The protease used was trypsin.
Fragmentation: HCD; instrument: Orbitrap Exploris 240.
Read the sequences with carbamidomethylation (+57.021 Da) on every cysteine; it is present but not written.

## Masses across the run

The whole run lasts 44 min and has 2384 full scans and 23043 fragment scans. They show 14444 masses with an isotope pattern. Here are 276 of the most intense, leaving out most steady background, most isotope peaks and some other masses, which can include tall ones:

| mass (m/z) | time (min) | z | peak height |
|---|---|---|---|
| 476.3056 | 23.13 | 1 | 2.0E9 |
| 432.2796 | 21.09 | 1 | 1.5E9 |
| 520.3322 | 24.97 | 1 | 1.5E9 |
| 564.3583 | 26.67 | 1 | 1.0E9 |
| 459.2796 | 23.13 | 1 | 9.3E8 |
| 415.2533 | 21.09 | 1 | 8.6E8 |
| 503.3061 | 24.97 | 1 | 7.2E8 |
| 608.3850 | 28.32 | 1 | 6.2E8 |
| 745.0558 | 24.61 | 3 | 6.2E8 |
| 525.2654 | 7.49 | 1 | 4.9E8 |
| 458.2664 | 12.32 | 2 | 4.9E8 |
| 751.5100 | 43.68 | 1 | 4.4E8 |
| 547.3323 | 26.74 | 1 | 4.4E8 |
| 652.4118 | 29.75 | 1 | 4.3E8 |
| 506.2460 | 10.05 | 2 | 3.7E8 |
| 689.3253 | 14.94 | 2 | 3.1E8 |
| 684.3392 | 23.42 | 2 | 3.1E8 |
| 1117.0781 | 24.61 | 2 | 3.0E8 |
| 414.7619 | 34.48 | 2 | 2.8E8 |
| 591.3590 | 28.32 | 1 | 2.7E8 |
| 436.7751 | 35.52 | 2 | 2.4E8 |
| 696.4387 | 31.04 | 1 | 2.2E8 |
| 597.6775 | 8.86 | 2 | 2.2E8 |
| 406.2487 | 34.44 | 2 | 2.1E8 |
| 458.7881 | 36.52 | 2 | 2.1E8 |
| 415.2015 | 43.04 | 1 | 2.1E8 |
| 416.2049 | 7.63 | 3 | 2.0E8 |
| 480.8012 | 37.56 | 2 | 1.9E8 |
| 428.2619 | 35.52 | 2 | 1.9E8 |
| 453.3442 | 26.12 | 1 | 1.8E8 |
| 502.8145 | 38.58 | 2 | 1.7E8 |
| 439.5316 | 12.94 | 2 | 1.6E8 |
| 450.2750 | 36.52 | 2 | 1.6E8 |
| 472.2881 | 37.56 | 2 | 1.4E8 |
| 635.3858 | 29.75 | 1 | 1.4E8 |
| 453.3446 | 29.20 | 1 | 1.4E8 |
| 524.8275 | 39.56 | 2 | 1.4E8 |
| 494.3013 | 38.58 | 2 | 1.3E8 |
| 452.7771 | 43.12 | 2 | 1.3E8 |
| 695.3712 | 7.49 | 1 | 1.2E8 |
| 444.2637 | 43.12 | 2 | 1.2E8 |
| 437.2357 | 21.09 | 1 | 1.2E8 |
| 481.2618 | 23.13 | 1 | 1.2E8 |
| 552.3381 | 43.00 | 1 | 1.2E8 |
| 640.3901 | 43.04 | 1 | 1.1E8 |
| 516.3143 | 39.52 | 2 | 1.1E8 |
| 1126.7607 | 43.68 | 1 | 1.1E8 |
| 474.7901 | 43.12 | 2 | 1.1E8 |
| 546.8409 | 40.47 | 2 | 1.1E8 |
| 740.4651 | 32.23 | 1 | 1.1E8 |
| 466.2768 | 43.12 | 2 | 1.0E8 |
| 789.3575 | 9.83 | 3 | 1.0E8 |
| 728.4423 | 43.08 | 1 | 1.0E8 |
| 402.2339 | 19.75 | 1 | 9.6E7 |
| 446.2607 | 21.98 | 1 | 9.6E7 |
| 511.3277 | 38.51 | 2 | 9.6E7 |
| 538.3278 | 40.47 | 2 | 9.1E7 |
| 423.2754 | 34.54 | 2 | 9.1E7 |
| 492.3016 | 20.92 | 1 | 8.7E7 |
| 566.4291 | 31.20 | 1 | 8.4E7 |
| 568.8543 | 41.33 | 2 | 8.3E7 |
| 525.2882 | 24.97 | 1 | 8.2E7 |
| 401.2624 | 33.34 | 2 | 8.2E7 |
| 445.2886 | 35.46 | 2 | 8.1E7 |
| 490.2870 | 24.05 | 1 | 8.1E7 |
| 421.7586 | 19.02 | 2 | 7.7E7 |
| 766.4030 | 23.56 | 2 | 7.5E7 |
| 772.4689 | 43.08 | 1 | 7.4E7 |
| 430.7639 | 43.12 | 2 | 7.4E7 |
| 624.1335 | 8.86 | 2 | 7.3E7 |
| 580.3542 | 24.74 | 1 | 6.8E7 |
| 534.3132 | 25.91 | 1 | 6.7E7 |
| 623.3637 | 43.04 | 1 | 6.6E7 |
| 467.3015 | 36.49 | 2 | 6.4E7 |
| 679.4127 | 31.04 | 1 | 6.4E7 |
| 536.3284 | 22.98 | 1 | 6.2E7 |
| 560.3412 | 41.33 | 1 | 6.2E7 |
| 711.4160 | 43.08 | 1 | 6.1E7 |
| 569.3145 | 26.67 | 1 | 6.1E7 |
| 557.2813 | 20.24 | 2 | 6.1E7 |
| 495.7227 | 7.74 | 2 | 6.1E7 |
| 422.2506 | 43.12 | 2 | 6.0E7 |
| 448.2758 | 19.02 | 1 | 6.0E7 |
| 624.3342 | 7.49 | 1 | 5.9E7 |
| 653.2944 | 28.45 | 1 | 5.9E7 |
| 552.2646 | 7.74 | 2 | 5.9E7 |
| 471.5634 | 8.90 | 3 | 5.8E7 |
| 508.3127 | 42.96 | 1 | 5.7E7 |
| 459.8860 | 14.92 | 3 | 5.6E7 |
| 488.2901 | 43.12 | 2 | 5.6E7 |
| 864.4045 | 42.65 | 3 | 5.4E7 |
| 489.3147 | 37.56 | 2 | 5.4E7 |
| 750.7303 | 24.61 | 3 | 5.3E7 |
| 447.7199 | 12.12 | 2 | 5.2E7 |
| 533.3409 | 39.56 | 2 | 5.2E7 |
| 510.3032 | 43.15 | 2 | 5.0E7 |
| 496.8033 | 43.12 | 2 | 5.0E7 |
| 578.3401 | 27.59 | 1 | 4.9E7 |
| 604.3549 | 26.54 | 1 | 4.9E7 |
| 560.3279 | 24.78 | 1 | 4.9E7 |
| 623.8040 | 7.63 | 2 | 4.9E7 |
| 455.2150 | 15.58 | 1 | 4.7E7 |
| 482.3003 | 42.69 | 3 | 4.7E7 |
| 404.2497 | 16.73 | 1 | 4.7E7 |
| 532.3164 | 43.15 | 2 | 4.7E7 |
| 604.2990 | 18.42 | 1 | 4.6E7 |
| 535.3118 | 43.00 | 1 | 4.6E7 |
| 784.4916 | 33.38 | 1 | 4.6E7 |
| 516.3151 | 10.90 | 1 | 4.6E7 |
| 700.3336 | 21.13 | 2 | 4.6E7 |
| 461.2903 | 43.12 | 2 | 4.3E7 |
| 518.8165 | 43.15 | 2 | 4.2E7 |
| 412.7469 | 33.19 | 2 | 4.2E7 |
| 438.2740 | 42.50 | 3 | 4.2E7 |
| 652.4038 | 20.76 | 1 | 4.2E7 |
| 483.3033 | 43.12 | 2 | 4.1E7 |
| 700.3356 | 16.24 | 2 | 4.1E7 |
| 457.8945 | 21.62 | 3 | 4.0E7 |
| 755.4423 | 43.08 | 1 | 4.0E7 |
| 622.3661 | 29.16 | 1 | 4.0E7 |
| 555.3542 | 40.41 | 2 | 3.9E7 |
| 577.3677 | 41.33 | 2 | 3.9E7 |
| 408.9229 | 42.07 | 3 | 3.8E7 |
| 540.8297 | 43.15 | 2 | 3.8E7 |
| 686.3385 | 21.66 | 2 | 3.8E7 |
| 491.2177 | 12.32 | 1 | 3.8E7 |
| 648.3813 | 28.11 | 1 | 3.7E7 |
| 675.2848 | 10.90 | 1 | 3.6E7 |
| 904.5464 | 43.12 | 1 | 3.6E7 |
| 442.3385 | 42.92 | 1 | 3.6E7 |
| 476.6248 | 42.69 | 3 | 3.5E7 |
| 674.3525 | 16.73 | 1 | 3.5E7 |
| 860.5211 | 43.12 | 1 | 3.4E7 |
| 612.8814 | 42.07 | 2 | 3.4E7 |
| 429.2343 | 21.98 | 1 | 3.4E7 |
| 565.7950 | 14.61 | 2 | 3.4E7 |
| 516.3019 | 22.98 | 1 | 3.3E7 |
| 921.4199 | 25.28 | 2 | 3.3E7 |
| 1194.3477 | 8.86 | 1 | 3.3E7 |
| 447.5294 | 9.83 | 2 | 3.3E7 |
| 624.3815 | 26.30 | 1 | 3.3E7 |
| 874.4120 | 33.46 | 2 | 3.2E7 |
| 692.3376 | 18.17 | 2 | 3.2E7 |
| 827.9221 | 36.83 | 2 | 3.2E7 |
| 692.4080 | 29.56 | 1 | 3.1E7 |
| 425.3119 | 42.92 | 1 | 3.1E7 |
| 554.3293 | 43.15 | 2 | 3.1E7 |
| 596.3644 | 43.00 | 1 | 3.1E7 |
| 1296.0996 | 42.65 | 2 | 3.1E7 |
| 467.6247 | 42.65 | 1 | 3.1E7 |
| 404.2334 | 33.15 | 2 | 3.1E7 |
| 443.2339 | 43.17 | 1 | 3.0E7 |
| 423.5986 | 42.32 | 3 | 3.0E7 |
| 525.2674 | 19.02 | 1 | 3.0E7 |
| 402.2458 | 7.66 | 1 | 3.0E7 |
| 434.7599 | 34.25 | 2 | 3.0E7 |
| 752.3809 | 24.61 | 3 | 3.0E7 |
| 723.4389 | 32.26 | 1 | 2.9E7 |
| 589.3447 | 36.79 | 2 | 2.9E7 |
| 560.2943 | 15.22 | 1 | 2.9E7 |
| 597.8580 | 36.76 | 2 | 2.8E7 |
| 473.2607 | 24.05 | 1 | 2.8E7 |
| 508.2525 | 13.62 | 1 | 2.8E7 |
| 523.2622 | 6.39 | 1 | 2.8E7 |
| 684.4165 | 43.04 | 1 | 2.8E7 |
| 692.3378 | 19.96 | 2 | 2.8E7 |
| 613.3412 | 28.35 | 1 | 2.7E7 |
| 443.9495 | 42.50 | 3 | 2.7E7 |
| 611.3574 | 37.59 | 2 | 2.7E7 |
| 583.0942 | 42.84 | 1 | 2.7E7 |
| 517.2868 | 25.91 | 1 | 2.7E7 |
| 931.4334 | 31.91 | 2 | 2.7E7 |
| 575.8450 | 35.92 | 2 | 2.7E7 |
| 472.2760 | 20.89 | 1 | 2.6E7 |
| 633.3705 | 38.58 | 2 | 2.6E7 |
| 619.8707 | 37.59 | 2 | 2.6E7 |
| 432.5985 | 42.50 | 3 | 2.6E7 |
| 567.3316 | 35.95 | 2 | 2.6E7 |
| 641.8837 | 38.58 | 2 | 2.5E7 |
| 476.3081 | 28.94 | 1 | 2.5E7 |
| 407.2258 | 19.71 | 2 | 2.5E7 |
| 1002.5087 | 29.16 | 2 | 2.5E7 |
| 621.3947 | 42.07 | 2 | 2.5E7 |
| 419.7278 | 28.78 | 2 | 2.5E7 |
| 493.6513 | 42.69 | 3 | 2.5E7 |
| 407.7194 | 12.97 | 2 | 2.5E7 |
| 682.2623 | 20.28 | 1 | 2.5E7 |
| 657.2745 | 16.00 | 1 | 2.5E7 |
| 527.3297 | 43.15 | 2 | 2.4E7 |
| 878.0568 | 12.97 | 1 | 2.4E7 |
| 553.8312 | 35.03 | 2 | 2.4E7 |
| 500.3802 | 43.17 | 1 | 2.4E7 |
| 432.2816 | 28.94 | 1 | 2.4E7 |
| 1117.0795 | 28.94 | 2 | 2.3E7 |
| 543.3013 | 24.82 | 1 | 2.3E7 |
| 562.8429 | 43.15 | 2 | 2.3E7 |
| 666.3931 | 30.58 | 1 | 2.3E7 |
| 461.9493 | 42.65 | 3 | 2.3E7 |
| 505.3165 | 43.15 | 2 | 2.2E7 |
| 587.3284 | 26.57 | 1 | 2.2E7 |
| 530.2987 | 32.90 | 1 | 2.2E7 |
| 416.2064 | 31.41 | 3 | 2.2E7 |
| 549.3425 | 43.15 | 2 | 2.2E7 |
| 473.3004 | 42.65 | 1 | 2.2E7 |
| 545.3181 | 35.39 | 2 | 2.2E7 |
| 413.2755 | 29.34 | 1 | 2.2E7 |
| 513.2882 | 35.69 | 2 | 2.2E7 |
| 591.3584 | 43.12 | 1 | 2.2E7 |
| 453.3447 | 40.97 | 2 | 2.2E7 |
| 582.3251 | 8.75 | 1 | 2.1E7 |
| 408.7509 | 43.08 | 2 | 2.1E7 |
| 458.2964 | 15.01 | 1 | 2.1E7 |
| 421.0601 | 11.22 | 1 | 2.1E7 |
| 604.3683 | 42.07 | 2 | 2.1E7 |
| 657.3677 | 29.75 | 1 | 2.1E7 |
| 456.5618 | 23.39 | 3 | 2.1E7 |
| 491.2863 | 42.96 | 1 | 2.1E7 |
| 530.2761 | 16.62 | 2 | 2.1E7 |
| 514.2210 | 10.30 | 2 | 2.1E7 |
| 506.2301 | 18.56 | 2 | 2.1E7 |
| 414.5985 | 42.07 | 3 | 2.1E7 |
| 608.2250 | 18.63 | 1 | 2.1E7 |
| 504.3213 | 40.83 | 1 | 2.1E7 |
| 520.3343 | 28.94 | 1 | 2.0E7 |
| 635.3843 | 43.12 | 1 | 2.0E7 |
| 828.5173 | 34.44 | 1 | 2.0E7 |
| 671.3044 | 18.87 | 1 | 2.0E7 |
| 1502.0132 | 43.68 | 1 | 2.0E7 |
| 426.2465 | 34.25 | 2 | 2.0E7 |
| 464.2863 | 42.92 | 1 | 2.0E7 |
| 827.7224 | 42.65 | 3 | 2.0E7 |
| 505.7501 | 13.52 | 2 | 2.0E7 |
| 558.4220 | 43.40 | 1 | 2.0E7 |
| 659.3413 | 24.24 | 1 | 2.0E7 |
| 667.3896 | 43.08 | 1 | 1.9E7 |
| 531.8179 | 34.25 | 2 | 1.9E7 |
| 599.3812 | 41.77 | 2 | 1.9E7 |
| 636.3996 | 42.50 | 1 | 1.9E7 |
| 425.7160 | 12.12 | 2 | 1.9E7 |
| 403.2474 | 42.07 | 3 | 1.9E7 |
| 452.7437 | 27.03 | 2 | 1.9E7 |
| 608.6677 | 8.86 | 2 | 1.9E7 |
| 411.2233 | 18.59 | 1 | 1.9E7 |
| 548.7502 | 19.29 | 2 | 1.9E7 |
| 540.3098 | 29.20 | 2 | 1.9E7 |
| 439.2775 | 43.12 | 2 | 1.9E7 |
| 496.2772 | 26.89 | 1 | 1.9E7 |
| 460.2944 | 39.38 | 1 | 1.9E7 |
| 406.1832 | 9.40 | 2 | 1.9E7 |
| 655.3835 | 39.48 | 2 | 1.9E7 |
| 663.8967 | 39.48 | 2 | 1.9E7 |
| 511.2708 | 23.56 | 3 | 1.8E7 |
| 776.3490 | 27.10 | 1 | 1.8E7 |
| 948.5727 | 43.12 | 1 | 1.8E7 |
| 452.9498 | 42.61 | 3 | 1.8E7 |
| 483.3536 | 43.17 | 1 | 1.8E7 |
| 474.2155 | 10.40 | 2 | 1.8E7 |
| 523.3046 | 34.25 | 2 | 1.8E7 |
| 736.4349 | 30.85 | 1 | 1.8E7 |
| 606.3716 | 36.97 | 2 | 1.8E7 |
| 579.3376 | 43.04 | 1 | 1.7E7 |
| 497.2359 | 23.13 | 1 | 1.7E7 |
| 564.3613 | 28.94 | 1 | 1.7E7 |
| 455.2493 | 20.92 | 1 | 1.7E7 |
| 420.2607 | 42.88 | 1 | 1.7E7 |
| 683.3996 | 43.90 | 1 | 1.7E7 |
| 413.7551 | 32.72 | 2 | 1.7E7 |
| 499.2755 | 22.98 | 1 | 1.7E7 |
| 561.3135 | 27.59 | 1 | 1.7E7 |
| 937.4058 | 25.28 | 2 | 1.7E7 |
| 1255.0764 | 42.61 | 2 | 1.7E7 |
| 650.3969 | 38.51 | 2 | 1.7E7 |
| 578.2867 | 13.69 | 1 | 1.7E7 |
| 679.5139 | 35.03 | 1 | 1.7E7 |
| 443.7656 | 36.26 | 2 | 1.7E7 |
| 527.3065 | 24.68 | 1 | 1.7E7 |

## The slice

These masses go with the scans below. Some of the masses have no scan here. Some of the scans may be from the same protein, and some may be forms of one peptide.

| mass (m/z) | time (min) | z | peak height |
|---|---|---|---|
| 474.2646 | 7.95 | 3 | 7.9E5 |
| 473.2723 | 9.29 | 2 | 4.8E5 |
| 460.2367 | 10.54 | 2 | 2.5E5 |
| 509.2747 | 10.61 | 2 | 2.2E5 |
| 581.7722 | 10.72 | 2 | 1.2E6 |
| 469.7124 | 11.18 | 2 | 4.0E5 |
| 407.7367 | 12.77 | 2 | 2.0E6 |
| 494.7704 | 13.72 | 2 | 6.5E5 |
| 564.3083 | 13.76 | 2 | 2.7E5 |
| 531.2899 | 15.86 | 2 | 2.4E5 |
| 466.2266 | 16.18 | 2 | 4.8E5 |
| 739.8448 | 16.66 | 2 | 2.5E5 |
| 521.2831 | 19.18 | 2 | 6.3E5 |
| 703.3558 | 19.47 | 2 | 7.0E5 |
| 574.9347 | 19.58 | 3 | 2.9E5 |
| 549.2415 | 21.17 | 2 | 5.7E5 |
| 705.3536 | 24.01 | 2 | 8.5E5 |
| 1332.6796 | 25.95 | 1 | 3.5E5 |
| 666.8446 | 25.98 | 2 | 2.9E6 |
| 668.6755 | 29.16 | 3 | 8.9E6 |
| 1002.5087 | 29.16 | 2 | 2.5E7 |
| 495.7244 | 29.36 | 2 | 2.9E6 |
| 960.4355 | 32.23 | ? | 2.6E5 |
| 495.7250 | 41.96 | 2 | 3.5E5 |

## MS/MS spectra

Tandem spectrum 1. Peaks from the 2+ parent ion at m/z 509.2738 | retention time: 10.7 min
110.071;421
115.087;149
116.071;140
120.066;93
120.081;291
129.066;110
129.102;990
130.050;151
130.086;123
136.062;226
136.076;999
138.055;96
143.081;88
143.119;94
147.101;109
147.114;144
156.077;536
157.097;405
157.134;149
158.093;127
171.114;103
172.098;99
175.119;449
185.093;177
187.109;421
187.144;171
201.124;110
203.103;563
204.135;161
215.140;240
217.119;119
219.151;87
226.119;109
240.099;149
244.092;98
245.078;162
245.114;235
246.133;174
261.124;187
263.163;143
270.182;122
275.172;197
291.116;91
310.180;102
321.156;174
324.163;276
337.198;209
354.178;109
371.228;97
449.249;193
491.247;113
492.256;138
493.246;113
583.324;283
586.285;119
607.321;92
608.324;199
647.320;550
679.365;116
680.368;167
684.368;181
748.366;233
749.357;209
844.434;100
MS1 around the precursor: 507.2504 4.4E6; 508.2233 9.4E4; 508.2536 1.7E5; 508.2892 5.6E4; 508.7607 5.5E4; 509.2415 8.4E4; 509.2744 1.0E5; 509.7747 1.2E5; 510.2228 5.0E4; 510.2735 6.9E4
Matched peaks: 147.114 = y1+ | 647.320 = y5+ | 324.163 = y5++ | 748.366 = y6+ | 157.097 = b2+ | 270.182 = b3+ | 371.228 = b4+ | 130.086 = y1-NH3+ | 583.324 = y5-CH4SO+ | 684.368 = y6-CH4SO+ | 844.434 = y7-NH3+ | 129.102 = a2+ | 354.178 = PQQ internal
Assignment: GVITPQQM(ox)K
ID confidence: 99%

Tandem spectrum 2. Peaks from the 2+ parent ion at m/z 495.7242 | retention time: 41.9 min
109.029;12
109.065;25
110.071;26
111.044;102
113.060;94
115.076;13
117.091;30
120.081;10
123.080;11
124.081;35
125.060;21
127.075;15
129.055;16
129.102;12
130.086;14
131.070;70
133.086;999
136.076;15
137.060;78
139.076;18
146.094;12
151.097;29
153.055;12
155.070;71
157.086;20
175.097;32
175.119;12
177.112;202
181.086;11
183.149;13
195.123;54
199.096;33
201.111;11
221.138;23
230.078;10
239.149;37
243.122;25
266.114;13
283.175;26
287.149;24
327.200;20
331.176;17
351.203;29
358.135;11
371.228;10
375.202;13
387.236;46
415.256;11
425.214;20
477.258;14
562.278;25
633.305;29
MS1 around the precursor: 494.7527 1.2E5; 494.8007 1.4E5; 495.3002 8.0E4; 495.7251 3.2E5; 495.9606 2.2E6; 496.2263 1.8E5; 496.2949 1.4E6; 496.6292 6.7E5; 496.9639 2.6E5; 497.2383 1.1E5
Matched peaks: 175.119 = y1+ | 425.214 = y3+ | 562.278 = y4+ | 633.305 = y5+ | 230.078 = b2+ | 358.135 = b3+ | 110.071 = immonium H | 136.076 = immonium Y
Assignment: DNQAHSYR
ID confidence: 60%

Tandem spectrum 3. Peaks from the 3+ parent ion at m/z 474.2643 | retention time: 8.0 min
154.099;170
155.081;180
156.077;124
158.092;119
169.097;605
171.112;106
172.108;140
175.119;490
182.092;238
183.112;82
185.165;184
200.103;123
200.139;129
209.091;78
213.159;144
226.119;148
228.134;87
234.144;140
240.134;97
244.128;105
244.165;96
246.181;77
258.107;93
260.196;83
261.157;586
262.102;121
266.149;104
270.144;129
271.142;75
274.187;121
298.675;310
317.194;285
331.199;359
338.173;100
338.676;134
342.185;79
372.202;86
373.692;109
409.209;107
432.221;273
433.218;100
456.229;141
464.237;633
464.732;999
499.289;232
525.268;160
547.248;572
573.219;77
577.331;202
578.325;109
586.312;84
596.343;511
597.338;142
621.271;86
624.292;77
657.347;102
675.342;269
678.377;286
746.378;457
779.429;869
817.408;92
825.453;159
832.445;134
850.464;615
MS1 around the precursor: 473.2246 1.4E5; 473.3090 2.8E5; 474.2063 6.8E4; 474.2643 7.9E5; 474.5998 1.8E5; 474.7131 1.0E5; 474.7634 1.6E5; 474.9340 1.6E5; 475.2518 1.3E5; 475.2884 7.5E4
Matched peaks: 234.144 = y2+ | 331.199 = y3+ | 499.289 = y5+ | 596.343 = y6+ | 298.675 = y6++ | 342.185 = b6++ | 825.453 = b8+ | 578.325 = y6-H2O+
Assignment: KKEEAPAAPPAPSK
ID confidence: 90%

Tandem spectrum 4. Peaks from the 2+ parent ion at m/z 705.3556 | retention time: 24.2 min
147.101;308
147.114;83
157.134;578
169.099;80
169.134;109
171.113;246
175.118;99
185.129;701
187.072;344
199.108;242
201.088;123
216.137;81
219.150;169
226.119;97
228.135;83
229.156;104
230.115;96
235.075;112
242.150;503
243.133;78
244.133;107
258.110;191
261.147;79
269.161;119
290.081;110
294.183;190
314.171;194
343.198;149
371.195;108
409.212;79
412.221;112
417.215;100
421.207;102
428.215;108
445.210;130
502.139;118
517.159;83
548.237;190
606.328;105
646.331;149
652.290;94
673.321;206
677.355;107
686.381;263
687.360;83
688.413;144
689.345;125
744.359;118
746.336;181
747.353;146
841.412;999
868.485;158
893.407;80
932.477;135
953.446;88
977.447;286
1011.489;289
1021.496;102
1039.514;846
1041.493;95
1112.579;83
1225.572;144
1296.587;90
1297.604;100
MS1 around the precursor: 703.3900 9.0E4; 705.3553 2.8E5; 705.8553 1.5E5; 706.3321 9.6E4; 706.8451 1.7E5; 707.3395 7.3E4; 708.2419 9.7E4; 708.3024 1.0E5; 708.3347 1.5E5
Matched peaks: 147.114 = y1+ | 294.183 = y2+ | 409.212 = y3+ | 673.321 = y5+ | 744.359 = y6+ | 841.412 = y7+ | 421.207 = y7++ | 1039.514 = y9+ | 1225.572 = y11+ | 185.129 = b2+ | 242.150 = b3+ | 371.195 = b4+ | 1021.496 = y9-H2O+ | 157.134 = a2+ | 343.198 = a4+ | 169.099 = PA internal | 171.113 = PT-CO internal | 187.072 = GE internal | 199.108 = PT internal | 258.110 = AGE internal | 548.237 = PATYD internal
Assignment: IAGEPTPATYDFK
ID confidence: 99%

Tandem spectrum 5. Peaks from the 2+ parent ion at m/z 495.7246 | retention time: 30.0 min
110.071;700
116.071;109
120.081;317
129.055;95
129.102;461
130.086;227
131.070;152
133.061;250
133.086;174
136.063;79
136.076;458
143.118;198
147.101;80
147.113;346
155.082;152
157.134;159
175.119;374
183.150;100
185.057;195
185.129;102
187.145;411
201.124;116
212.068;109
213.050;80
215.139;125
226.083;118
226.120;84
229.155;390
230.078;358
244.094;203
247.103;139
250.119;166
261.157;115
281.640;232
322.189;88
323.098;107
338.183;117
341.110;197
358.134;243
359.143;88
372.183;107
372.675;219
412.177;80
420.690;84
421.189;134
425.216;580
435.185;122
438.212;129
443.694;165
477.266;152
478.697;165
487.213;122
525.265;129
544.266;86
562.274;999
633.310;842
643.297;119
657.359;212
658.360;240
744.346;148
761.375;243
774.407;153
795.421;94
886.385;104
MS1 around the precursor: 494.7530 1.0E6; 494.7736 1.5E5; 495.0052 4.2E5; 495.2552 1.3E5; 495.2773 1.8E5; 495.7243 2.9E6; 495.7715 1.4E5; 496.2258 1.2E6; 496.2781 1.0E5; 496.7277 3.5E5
Matched peaks: 175.119 = y1+ | 338.183 = y2+ | 425.216 = y3+ | 562.274 = y4+ | 281.640 = y4++ | 633.310 = y5+ | 761.375 = y6+ | 438.212 = y7++ | 230.078 = b2+ | 358.134 = b3+ | 544.266 = y4-H2O+ | 744.346 = y6-NH3+ | 372.183 = y6-H2O++ | 372.675 = y6-NH3++ | 212.068 = b2-H2O+ | 213.050 = b2-NH3+ | 341.110 = b3-NH3+ | 487.213 = p-NH3++ | 110.071 = immonium H | 136.076 = immonium Y
Assignment: DNQAHSYR
ID confidence: 99%

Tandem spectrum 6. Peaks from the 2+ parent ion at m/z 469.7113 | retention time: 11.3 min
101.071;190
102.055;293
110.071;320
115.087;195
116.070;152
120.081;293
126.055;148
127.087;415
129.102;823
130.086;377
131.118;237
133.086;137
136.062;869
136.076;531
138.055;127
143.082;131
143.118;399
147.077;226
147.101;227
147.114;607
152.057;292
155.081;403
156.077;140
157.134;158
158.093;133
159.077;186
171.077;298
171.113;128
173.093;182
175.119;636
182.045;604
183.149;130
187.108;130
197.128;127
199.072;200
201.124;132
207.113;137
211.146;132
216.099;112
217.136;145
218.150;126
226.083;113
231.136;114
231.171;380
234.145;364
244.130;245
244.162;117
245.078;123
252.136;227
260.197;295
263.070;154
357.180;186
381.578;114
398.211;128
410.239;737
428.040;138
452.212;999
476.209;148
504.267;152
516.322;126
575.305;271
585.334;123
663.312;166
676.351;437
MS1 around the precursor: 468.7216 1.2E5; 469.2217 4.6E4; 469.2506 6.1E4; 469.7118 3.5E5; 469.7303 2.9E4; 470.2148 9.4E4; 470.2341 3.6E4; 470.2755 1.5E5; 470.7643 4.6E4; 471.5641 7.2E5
Matched peaks: 147.114 = y1+ | 260.197 = y2+ | 504.267 = y4+ | 575.305 = y5+ | 676.351 = y6+ | 263.070 = b2+ | 129.102 = y1-H2O+ | 130.086 = y1-NH3+ | 199.072 = b2-CH4SO+ | 102.055 = immonium E
Assignment: DM(ox)TADELK
ID confidence: 90%

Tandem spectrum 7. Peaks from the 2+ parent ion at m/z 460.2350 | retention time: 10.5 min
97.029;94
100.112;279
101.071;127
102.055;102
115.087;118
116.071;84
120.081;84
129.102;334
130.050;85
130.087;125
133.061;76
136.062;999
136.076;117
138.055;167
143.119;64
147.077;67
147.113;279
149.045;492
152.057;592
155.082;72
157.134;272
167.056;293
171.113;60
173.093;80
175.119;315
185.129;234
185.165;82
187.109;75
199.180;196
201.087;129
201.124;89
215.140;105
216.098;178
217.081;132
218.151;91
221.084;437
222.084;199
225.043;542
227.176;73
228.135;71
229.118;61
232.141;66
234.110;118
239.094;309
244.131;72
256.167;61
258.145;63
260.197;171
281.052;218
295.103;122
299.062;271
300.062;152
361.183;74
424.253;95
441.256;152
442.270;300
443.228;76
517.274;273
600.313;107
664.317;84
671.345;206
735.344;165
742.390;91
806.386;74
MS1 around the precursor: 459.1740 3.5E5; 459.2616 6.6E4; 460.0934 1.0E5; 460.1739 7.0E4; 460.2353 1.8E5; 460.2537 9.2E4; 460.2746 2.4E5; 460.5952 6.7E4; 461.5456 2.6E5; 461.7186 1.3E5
Matched peaks: 175.119 = y1+ | 361.183 = y3+ | 517.274 = y5+ | 664.317 = y6+ | 735.344 = y7+ | 806.386 = y8+ | 185.129 = b2+ | 256.167 = b3+ | 443.228 = y4-NH3+ | 600.313 = y6-CH4SO+ | 671.345 = y7-CH4SO+ | 742.390 = y8-CH4SO+ | 157.134 = a2+ | 102.055 = immonium E
Assignment: LAAM(ox)GVGER
ID confidence: 90%

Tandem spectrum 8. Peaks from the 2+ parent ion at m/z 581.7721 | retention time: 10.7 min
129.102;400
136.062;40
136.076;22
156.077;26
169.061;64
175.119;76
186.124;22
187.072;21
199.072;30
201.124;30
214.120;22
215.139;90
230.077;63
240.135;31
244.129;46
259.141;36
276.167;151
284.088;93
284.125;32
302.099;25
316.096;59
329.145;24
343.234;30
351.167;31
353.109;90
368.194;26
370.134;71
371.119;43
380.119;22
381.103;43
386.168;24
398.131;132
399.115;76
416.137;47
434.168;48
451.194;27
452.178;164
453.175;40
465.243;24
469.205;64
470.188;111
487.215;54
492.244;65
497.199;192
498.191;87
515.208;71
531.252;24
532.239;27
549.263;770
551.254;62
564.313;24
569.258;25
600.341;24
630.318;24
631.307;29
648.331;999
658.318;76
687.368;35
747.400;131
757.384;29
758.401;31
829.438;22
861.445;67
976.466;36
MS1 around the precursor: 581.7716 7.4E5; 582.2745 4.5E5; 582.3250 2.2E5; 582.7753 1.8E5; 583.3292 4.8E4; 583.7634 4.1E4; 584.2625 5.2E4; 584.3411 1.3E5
Matched peaks: 175.119 = y1+ | 276.167 = y2+ | 492.244 = y4+ | 549.263 = y5+ | 648.331 = y6+ | 747.400 = y7+ | 861.445 = y8+ | 976.466 = y9+ | 187.072 = b2+ | 302.099 = b3+ | 416.137 = b4+ | 515.208 = b5+ | 259.141 = y2-NH3+ | 531.252 = y5-H2O+ | 532.239 = y5-NH3+ | 630.318 = y6-H2O+ | 631.307 = y6-NH3+ | 169.061 = b2-H2O+ | 284.088 = b3-H2O+ | 398.131 = b4-H2O+ | 399.115 = b4-NH3+ | 497.199 = b5-H2O+ | 498.191 = b5-NH3+ | 487.215 = a5+ | 186.124 = NV-CO internal | 214.120 = NV internal | 230.077 = DN internal | 244.129 = VGS internal | 329.145 = DNV internal | 386.168 = GDNV internal
Assignment: EGDNVVGSETR
ID confidence: 99%

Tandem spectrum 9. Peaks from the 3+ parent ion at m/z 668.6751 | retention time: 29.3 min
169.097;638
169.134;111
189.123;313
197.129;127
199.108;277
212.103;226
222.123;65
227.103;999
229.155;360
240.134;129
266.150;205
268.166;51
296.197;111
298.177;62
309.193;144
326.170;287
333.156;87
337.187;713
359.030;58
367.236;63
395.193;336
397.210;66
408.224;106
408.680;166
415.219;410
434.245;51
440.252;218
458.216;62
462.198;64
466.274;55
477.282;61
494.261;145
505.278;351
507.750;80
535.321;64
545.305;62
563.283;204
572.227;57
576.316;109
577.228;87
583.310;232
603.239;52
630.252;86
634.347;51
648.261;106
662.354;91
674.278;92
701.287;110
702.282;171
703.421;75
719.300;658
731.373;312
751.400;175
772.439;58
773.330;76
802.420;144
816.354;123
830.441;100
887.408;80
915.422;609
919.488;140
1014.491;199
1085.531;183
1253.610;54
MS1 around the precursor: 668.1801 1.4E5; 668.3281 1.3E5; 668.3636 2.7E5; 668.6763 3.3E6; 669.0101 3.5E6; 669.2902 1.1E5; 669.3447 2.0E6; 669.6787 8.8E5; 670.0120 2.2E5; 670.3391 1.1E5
Matched peaks: 189.123 = y2+ | 415.219 = y4+ | 583.310 = y6+ | 751.400 = y8+ | 919.488 = y10+ | 333.156 = b3+ | 462.198 = b4+ | 577.228 = b5+ | 648.261 = b6+ | 719.300 = b7+ | 816.354 = b8+ | 915.422 = b9+ | 1014.491 = b10+ | 1085.531 = b11+ | 1253.610 = b13+ | 397.210 = y4-H2O+ | 630.252 = b6-H2O+ | 701.287 = b7-H2O+ | 240.134 = AAP internal | 266.150 = PAP internal | 268.166 = APV internal | 296.197 = PVV internal | 326.170 = PEV internal | 337.187 = APAP internal | 367.236 = APVV internal | 395.193 = PAPE internal | 494.261 = PAPEV internal | 505.278 = PAPAPA internal | 535.321 = PVVAPA internal | 563.283 = PAPAPE internal
Assignment: FGQEDAAPVVAPAPAPAPEVA
ID confidence: 99%

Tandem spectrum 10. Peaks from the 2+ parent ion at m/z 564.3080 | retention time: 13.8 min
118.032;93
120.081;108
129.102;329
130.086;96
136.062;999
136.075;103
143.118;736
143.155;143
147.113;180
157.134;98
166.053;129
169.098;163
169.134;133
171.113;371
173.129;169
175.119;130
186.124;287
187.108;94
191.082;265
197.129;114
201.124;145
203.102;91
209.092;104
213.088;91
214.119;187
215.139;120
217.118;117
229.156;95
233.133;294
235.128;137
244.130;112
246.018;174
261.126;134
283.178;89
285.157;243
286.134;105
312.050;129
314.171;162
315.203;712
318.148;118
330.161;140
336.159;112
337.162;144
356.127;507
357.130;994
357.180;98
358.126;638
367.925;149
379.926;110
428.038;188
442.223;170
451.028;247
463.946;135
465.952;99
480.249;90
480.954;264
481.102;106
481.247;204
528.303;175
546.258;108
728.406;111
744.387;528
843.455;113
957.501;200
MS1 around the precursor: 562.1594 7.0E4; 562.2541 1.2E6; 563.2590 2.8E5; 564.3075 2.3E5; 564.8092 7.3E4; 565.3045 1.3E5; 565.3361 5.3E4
Matched peaks: 147.113 = y1+ | 315.203 = y3+ | 744.387 = y7+ | 843.455 = y8+ | 957.501 = y9+ | 171.113 = b2+ | 285.157 = b3+ | 129.102 = y1-H2O+ | 130.086 = y1-NH3+ | 201.124 = y2-NH3+ | 143.118 = a2+
Assignment: AVNVSDQVPAK
ID confidence: 99%

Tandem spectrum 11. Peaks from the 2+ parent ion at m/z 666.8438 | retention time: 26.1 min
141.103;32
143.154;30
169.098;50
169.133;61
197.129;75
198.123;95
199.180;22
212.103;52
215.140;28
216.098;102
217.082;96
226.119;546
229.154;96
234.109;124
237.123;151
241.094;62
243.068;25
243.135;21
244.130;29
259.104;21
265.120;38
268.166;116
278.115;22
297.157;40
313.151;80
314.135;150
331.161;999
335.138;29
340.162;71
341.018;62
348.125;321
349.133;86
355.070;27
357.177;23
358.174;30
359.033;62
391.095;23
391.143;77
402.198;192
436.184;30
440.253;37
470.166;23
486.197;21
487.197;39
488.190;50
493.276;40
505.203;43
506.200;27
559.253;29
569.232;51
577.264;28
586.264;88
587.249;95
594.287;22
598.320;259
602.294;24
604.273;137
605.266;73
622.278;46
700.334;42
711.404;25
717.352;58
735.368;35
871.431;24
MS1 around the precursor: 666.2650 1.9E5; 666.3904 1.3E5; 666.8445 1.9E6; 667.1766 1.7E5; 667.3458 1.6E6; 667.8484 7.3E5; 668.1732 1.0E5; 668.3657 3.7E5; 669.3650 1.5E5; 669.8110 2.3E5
Matched peaks: 234.109 = y2+ | 331.161 = y3+ | 402.198 = y4+ | 598.320 = y6+ | 711.404 = y7+ | 265.120 = b2+ | 436.184 = b4+ | 622.278 = b6+ | 735.368 = b7+ | 216.098 = y2-H2O+ | 217.082 = y2-NH3+ | 313.151 = y3-H2O+ | 314.135 = y3-NH3+ | 505.203 = b5-H2O+ | 604.273 = b6-H2O+ | 717.352 = b7-H2O+ | 237.123 = a2+ | 594.287 = a6+ | 141.103 = AP-CO internal | 169.098 = AP internal | 169.133 = PV-CO internal | 197.129 = PV internal | 198.123 = PQ-CO internal | 226.119 = PQ internal | 241.094 = NGS-H2O internal | 244.130 = GSV internal | 259.104 = NGS internal | 268.166 = PVA internal | 278.115 = YN internal | 297.157 = APQ internal | 335.138 = YNG internal | 358.174 = NGSV internal | 493.276 = PVAPQ internal
Assignment: TYNGSVIPVAPQS
ID confidence: 99%

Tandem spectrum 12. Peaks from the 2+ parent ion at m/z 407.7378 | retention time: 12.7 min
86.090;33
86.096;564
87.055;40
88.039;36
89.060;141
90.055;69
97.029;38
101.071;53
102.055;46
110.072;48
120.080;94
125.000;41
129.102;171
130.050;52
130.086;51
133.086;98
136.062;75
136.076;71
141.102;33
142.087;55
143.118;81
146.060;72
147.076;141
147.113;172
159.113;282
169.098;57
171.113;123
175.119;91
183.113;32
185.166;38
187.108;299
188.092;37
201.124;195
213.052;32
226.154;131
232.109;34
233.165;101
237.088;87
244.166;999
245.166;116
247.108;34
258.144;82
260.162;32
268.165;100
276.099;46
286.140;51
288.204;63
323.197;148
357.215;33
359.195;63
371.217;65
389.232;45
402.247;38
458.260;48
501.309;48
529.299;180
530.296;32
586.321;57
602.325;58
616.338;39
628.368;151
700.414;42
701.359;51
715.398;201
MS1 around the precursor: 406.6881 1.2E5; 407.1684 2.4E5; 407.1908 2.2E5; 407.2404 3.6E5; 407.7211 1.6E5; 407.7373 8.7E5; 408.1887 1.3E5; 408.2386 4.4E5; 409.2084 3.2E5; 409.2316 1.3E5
Matched peaks: 147.113 = y1+ | 244.166 = y2+ | 359.195 = y3+ | 458.260 = y4+ | 529.299 = y5+ | 628.368 = y6+ | 715.398 = y7+ | 187.108 = b2+ | 357.215 = b4+ | 129.102 = y1-H2O+ | 130.086 = y1-NH3+ | 226.154 = y2-H2O+ | 169.098 = b2-H2O+ | 268.165 = b3-H2O+ | 159.113 = a2+ | 258.144 = SVA internal | 286.140 = AVD internal | 88.039 = immonium D
Assignment: VSVAVDPK
ID confidence: 99%

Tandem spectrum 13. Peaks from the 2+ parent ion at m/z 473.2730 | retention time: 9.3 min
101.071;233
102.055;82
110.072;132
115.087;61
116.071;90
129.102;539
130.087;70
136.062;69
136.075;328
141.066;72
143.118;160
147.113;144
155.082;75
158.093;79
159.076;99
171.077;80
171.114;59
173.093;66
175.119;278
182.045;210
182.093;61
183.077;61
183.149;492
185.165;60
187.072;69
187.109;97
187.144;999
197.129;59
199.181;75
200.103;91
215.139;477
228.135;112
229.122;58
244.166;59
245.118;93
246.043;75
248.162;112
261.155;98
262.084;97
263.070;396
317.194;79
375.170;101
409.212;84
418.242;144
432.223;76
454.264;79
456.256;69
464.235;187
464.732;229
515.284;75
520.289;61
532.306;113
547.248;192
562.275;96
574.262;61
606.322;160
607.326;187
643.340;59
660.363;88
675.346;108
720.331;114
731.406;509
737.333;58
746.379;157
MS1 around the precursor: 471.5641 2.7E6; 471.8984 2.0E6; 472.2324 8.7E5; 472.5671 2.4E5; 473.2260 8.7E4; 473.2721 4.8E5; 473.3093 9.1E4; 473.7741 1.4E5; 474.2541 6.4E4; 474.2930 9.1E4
Matched peaks: 147.113 = y1+ | 248.162 = y2+ | 532.306 = y5+ | 660.363 = y6+ | 731.406 = y7+ | 215.139 = b2+ | 129.102 = y1-H2O+ | 130.087 = y1-NH3+ | 515.284 = y5-NH3+ | 643.340 = y6-NH3+ | 197.129 = b2-H2O+ | 187.144 = a2+ | 101.071 = immonium Q
Assignment: TLAQQGVTK
ID confidence: 99%

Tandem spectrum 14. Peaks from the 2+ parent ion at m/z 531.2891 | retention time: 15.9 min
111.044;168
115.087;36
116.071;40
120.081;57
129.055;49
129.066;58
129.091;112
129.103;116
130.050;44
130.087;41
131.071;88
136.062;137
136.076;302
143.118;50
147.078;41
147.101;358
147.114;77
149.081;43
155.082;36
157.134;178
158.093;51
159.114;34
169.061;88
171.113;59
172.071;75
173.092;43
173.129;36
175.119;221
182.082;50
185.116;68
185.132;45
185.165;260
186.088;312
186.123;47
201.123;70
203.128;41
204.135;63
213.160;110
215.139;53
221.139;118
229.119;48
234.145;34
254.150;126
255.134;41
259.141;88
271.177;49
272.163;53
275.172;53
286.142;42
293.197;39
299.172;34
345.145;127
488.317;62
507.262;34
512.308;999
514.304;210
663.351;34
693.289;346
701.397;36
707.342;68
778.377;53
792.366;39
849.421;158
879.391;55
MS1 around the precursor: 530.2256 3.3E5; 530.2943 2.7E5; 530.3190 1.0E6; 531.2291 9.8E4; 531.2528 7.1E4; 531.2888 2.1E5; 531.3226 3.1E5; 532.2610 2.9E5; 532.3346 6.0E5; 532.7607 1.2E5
Matched peaks: 147.114 = y1+ | 507.262 = y4+ | 707.342 = y6+ | 778.377 = y7+ | 849.421 = y8+ | 213.160 = b2+ | 129.103 = y1-H2O+ | 130.087 = y1-NH3+ | 185.165 = a2+
Assignment: LVAAAESCIK
ID confidence: 90%

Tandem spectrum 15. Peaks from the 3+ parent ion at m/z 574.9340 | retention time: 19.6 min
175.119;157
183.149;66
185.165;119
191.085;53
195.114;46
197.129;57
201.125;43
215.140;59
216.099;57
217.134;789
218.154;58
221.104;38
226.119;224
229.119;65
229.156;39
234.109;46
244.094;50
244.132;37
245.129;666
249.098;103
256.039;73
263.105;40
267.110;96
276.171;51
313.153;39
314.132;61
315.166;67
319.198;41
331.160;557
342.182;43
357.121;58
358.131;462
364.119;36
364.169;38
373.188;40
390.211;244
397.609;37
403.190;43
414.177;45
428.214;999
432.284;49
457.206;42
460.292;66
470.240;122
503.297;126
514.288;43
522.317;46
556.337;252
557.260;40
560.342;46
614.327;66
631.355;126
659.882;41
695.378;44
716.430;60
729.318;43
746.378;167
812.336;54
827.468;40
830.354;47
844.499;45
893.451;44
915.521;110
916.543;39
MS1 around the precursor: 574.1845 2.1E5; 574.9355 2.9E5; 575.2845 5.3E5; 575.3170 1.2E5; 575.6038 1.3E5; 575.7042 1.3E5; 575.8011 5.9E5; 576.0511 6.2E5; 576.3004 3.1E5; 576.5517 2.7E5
Matched peaks: 175.119 = y1+ | 390.211 = y3+ | 503.297 = y4+ | 631.355 = y5+ | 746.378 = y6+ | 893.451 = y7+ | 267.110 = b2+ | 414.177 = b3+ | 830.354 = b8+ | 373.188 = y3-NH3+ | 614.327 = y5-NH3+ | 249.098 = b2-H2O+ | 812.336 = b8-H2O+
Assignment: EHFSNGGTFDQISQR
ID confidence: 99%
Probable co-eluting peptide: M(ox)AYKGSVDNGAFKAQGVQLTAK, 4+, precursor 575.80. Ions: 319.198 = y3+ | 432.284 = y4+ | 560.342 = y5+ | 716.430 = y7+

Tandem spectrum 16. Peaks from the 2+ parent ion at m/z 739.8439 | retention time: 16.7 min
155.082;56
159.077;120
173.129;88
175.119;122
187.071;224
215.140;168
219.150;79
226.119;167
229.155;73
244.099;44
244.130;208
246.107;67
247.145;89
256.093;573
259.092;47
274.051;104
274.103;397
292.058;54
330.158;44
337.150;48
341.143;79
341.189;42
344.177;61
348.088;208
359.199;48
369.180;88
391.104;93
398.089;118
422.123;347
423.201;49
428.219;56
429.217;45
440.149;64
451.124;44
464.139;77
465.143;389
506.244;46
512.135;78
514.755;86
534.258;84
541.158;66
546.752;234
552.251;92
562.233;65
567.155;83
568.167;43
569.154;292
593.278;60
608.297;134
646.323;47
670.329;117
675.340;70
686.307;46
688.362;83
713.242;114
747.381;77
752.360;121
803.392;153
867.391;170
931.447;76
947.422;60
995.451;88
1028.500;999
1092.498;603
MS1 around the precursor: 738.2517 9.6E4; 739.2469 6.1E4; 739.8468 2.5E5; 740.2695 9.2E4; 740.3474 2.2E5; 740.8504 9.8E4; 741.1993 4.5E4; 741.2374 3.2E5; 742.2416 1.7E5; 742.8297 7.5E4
Matched peaks: 175.119 = y1+ | 423.201 = y3+ | 552.251 = y4+ | 752.360 = y6+ | 867.391 = y7+ | 995.451 = y8+ | 1092.498 = y9+ | 546.752 = y9++ | 187.071 = b2+ | 274.103 = b3+ | 688.362 = y6-CH4SO+ | 803.392 = y7-CH4SO+ | 931.447 = y8-CH4SO+ | 1028.500 = y9-CH4SO+ | 514.755 = y9-CH4SO++ | 256.093 = b3-H2O+ | 369.180 = b4-H2O+ | 159.077 = a2+ | 246.107 = a3+ | 341.143 = PQD internal
Assignment: DASIPQDTVETM(ox)R
ID confidence: 99%

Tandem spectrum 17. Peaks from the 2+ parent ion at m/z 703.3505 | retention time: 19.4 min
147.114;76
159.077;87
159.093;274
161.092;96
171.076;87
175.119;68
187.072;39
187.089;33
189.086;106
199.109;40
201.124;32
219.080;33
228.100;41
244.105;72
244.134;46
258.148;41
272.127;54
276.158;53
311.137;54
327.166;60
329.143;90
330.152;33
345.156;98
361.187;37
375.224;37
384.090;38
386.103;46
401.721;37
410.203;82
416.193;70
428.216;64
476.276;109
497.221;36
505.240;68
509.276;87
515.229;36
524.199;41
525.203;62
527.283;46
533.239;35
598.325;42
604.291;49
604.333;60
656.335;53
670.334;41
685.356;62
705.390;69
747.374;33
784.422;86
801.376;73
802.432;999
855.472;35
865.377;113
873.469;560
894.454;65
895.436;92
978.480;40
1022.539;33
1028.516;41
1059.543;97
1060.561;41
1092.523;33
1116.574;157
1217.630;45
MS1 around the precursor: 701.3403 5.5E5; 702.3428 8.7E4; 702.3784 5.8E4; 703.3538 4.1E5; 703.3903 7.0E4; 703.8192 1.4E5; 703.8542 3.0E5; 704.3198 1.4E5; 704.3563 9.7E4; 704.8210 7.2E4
Matched peaks: 147.114 = y1+ | 276.158 = y2+ | 375.224 = y3+ | 476.276 = y4+ | 604.333 = y6+ | 705.390 = y7+ | 802.432 = y8+ | 401.721 = y8++ | 873.469 = y9+ | 1059.543 = y10+ | 1116.574 = y11+ | 1217.630 = y12+ | 189.086 = b2+ | 533.239 = b5+ | 258.148 = y2-H2O+ | 784.422 = y8-H2O+ | 855.472 = y9-H2O+ | 171.076 = b2-H2O+ | 272.127 = b3-H2O+ | 329.143 = b4-H2O+ | 515.229 = b5-H2O+ | 161.092 = a2+ | 505.240 = a5+ | 159.077 = TG internal | 199.109 = PT internal | 201.124 = TV internal | 327.166 = APTG internal | 345.156 = TGW internal | 416.193 = TGWA internal | 428.216 = PTGAT internal | 527.283 = PTGATV internal | 159.093 = immonium W
Assignment: TSTGWAPTGATVEK
ID confidence: 99%

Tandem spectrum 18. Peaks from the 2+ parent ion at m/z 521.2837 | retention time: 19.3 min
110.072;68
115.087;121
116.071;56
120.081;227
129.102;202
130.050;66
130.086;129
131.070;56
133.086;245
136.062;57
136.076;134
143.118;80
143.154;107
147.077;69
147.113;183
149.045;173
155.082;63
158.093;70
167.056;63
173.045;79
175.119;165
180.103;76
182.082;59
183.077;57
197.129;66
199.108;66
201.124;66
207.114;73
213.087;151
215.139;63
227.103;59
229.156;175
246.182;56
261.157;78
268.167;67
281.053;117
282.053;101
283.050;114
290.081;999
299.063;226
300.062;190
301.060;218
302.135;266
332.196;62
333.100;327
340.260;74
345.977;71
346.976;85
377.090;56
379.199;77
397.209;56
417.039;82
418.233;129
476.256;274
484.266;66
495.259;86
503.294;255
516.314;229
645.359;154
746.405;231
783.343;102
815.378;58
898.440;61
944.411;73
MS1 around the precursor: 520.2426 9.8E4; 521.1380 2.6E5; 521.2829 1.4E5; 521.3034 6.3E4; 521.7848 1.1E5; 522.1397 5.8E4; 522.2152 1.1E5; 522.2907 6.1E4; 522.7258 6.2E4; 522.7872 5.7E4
Matched peaks: 147.113 = y1+ | 246.182 = y2+ | 516.314 = y5+ | 645.359 = y6+ | 746.405 = y7+ | 183.077 = b2+ | 397.209 = b4+ | 129.102 = y1-H2O+ | 130.086 = y1-NH3+ | 229.156 = y2-NH3+ | 379.199 = b4-H2O+ | 155.082 = a2+ | 268.167 = a3+
Assignment: (pyro)-QAITEAQAVK
ID confidence: 99%

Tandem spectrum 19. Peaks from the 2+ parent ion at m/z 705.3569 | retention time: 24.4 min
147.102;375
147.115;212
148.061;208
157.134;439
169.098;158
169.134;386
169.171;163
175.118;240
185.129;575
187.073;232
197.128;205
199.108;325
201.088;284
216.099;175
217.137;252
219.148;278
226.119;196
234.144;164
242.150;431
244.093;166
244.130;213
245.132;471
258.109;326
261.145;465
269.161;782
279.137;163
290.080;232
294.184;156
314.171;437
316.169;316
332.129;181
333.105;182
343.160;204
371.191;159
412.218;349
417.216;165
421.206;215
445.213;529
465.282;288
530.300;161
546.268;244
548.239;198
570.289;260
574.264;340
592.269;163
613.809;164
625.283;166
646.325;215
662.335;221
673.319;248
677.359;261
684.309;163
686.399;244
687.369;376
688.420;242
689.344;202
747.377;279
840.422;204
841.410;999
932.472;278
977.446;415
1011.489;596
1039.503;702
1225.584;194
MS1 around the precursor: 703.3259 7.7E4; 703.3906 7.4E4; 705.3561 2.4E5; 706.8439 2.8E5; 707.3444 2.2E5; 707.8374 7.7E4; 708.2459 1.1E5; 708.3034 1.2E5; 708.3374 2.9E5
Same precursor as scan 4 and at about the same time. Recurring here: that scan's b4+, y1+, y2+, y5+, y7+, y7++, y9+ and y11+.
Matched peaks: 147.115 = y1+ | 294.184 = y2+ | 673.319 = y5+ | 841.410 = y7+ | 421.206 = y7++ | 1039.503 = y9+ | 1225.584 = y11+ | 185.129 = b2+ | 242.150 = b3+ | 371.191 = b4+ | 157.134 = a2+ | 258.109 = AGE internal | 548.239 = PATYD internal
Assignment: IAGEPTPATYDFK
ID confidence: 90%

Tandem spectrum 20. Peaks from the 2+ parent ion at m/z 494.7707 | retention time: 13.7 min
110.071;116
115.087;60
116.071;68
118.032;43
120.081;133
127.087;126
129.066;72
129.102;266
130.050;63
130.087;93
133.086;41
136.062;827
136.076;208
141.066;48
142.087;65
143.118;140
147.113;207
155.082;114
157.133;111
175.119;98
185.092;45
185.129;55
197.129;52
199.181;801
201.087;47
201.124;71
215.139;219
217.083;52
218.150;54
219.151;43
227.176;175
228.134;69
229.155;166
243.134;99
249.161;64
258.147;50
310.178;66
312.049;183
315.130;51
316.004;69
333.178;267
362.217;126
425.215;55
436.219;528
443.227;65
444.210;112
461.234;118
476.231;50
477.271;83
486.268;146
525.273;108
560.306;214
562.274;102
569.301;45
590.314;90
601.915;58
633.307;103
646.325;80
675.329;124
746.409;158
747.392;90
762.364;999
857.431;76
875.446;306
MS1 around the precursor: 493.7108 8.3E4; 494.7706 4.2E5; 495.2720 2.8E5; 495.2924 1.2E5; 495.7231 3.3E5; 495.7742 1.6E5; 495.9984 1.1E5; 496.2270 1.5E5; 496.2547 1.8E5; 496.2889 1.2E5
Matched peaks: 147.113 = y1+ | 333.178 = y3+ | 461.234 = y4+ | 560.306 = y5+ | 675.329 = y6+ | 762.364 = y7+ | 875.446 = y8+ | 227.176 = b2+ | 129.102 = y1-H2O+ | 130.087 = y1-NH3+ | 258.147 = y2-H2O+ | 443.227 = y4-H2O+ | 444.210 = y4-NH3+ | 857.431 = y8-H2O+ | 199.181 = a2+ | 315.130 = QGE internal
Assignment: LLSDVQGEK
ID confidence: 99%

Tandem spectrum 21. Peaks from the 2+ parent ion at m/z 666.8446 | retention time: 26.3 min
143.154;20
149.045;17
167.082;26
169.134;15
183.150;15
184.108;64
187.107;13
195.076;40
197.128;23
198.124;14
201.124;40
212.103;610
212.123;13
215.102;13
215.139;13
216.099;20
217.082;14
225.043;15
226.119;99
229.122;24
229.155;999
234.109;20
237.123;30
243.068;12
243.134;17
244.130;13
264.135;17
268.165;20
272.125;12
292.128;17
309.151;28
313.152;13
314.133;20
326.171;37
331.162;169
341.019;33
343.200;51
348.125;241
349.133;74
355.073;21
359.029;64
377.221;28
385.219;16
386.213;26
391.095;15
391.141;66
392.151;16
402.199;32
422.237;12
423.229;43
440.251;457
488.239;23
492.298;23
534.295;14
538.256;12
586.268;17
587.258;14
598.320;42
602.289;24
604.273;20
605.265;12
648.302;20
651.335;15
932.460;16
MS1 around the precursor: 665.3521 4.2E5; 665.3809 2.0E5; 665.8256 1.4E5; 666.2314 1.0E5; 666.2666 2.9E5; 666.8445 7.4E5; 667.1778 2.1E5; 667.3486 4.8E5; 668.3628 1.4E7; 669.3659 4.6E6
Same precursor as scan 11 and at about the same time. The peaks in common include that scan's y2+, y3+, y4+ and y6+.
Matched peaks: 234.109 = y2+ | 331.162 = y3+ | 402.199 = y4+ | 598.320 = y6+ | 216.099 = y2-H2O+ | 217.082 = y2-NH3+ | 313.152 = y3-H2O+ | 314.133 = y3-NH3+ | 604.273 = b6-H2O+ | 605.265 = b6-NH3+ | 237.123 = a2+
Assignment: TYNGSVIPVAPQS
ID confidence: 90%

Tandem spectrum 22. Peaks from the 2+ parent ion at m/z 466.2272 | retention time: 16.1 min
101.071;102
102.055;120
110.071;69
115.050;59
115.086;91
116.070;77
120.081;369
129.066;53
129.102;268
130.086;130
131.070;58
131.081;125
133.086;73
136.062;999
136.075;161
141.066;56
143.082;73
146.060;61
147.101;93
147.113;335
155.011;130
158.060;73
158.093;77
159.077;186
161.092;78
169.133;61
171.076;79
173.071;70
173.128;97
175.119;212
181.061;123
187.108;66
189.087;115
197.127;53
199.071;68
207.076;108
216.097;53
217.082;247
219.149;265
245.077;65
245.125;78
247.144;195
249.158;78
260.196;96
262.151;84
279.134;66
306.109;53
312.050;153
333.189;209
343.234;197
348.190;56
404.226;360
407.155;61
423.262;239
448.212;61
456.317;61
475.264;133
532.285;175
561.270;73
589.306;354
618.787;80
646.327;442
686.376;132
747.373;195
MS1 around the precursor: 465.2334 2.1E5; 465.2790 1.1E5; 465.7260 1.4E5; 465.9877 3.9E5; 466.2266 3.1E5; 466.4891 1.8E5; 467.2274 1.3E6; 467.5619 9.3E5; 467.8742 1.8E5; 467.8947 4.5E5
Matched peaks: 147.113 = y1+ | 343.234 = y3+ | 456.317 = y4+ | 686.376 = y6+ | 245.077 = b2+ | 129.102 = y1-H2O+ | 130.086 = y1-NH3+ | 217.082 = a2+ | 102.055 = immonium E
Assignment: DEDDLPVK picked at isotope +1
ID confidence: 55%

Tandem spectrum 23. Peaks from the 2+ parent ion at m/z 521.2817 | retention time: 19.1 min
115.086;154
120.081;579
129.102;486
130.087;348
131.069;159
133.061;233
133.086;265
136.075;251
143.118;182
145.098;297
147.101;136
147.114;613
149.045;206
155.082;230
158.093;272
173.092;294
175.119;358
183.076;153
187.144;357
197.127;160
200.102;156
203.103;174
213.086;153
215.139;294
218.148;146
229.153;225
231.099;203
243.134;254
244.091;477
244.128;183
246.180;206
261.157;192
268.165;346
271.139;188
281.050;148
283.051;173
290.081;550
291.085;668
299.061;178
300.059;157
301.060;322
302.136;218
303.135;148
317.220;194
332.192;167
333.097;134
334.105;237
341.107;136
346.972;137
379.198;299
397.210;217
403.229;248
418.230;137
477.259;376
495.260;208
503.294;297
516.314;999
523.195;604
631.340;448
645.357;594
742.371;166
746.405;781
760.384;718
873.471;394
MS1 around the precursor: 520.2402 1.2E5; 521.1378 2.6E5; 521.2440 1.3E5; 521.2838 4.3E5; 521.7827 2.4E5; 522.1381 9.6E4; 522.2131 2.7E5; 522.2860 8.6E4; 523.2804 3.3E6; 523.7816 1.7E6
Same precursor as scan 18 and at about the same time. Recurring here: that scan's b2+, b4+, y1+, y2+, y5+, y6+ and y7+.
Matched peaks: 147.114 = y1+ | 246.180 = y2+ | 317.220 = y3+ | 516.314 = y5+ | 645.357 = y6+ | 746.405 = y7+ | 183.076 = b2+ | 397.210 = b4+ | 129.102 = y1-H2O+ | 130.087 = y1-NH3+ | 229.153 = y2-NH3+ | 379.198 = b4-H2O+ | 155.082 = a2+ | 268.165 = a3+ | 271.139 = AQA internal | 302.136 = TEA internal
Assignment: (pyro)-QAITEAQAVK
ID confidence: 99%

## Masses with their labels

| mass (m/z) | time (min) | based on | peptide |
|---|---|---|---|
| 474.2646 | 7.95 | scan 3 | KKEEAPAAPPAPSK |
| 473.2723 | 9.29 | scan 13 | TLAQQGVTK |
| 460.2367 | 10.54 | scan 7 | LAAM(ox)GVGER |
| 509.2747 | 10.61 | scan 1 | GVITPQQM(ox)K |
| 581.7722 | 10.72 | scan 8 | EGDNVVGSETR |
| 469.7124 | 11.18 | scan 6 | DM(ox)TADELK |
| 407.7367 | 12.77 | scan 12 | VSVAVDPK |
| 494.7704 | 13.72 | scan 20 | LLSDVQGEK |
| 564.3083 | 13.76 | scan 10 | AVNVSDQVPAK |
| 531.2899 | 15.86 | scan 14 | LVAAAESCIK |
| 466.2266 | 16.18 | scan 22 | DEDDLPVK picked at isotope +1 (uncertain) |
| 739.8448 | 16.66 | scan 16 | DASIPQDTVETM(ox)R |
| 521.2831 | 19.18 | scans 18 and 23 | (pyro)-QAITEAQAVK |
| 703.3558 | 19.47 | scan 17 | TSTGWAPTGATVEK |
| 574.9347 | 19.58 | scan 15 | EHFSNGGTFDQISQR |
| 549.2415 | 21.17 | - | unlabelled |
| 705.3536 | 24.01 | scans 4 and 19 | IAGEPTPATYDFK |
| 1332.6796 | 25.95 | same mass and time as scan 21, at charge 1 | TYNGSVIPVAPQS |
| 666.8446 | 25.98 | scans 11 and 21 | TYNGSVIPVAPQS |
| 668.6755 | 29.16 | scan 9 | FGQEDAAPVVAPAPAPAPEVA |
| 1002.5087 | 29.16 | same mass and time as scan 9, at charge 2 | FGQEDAAPVVAPAPAPAPEVA |
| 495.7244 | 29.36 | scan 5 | DNQAHSYR |
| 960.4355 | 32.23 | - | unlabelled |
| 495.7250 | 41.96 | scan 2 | DNQAHSYR (uncertain) |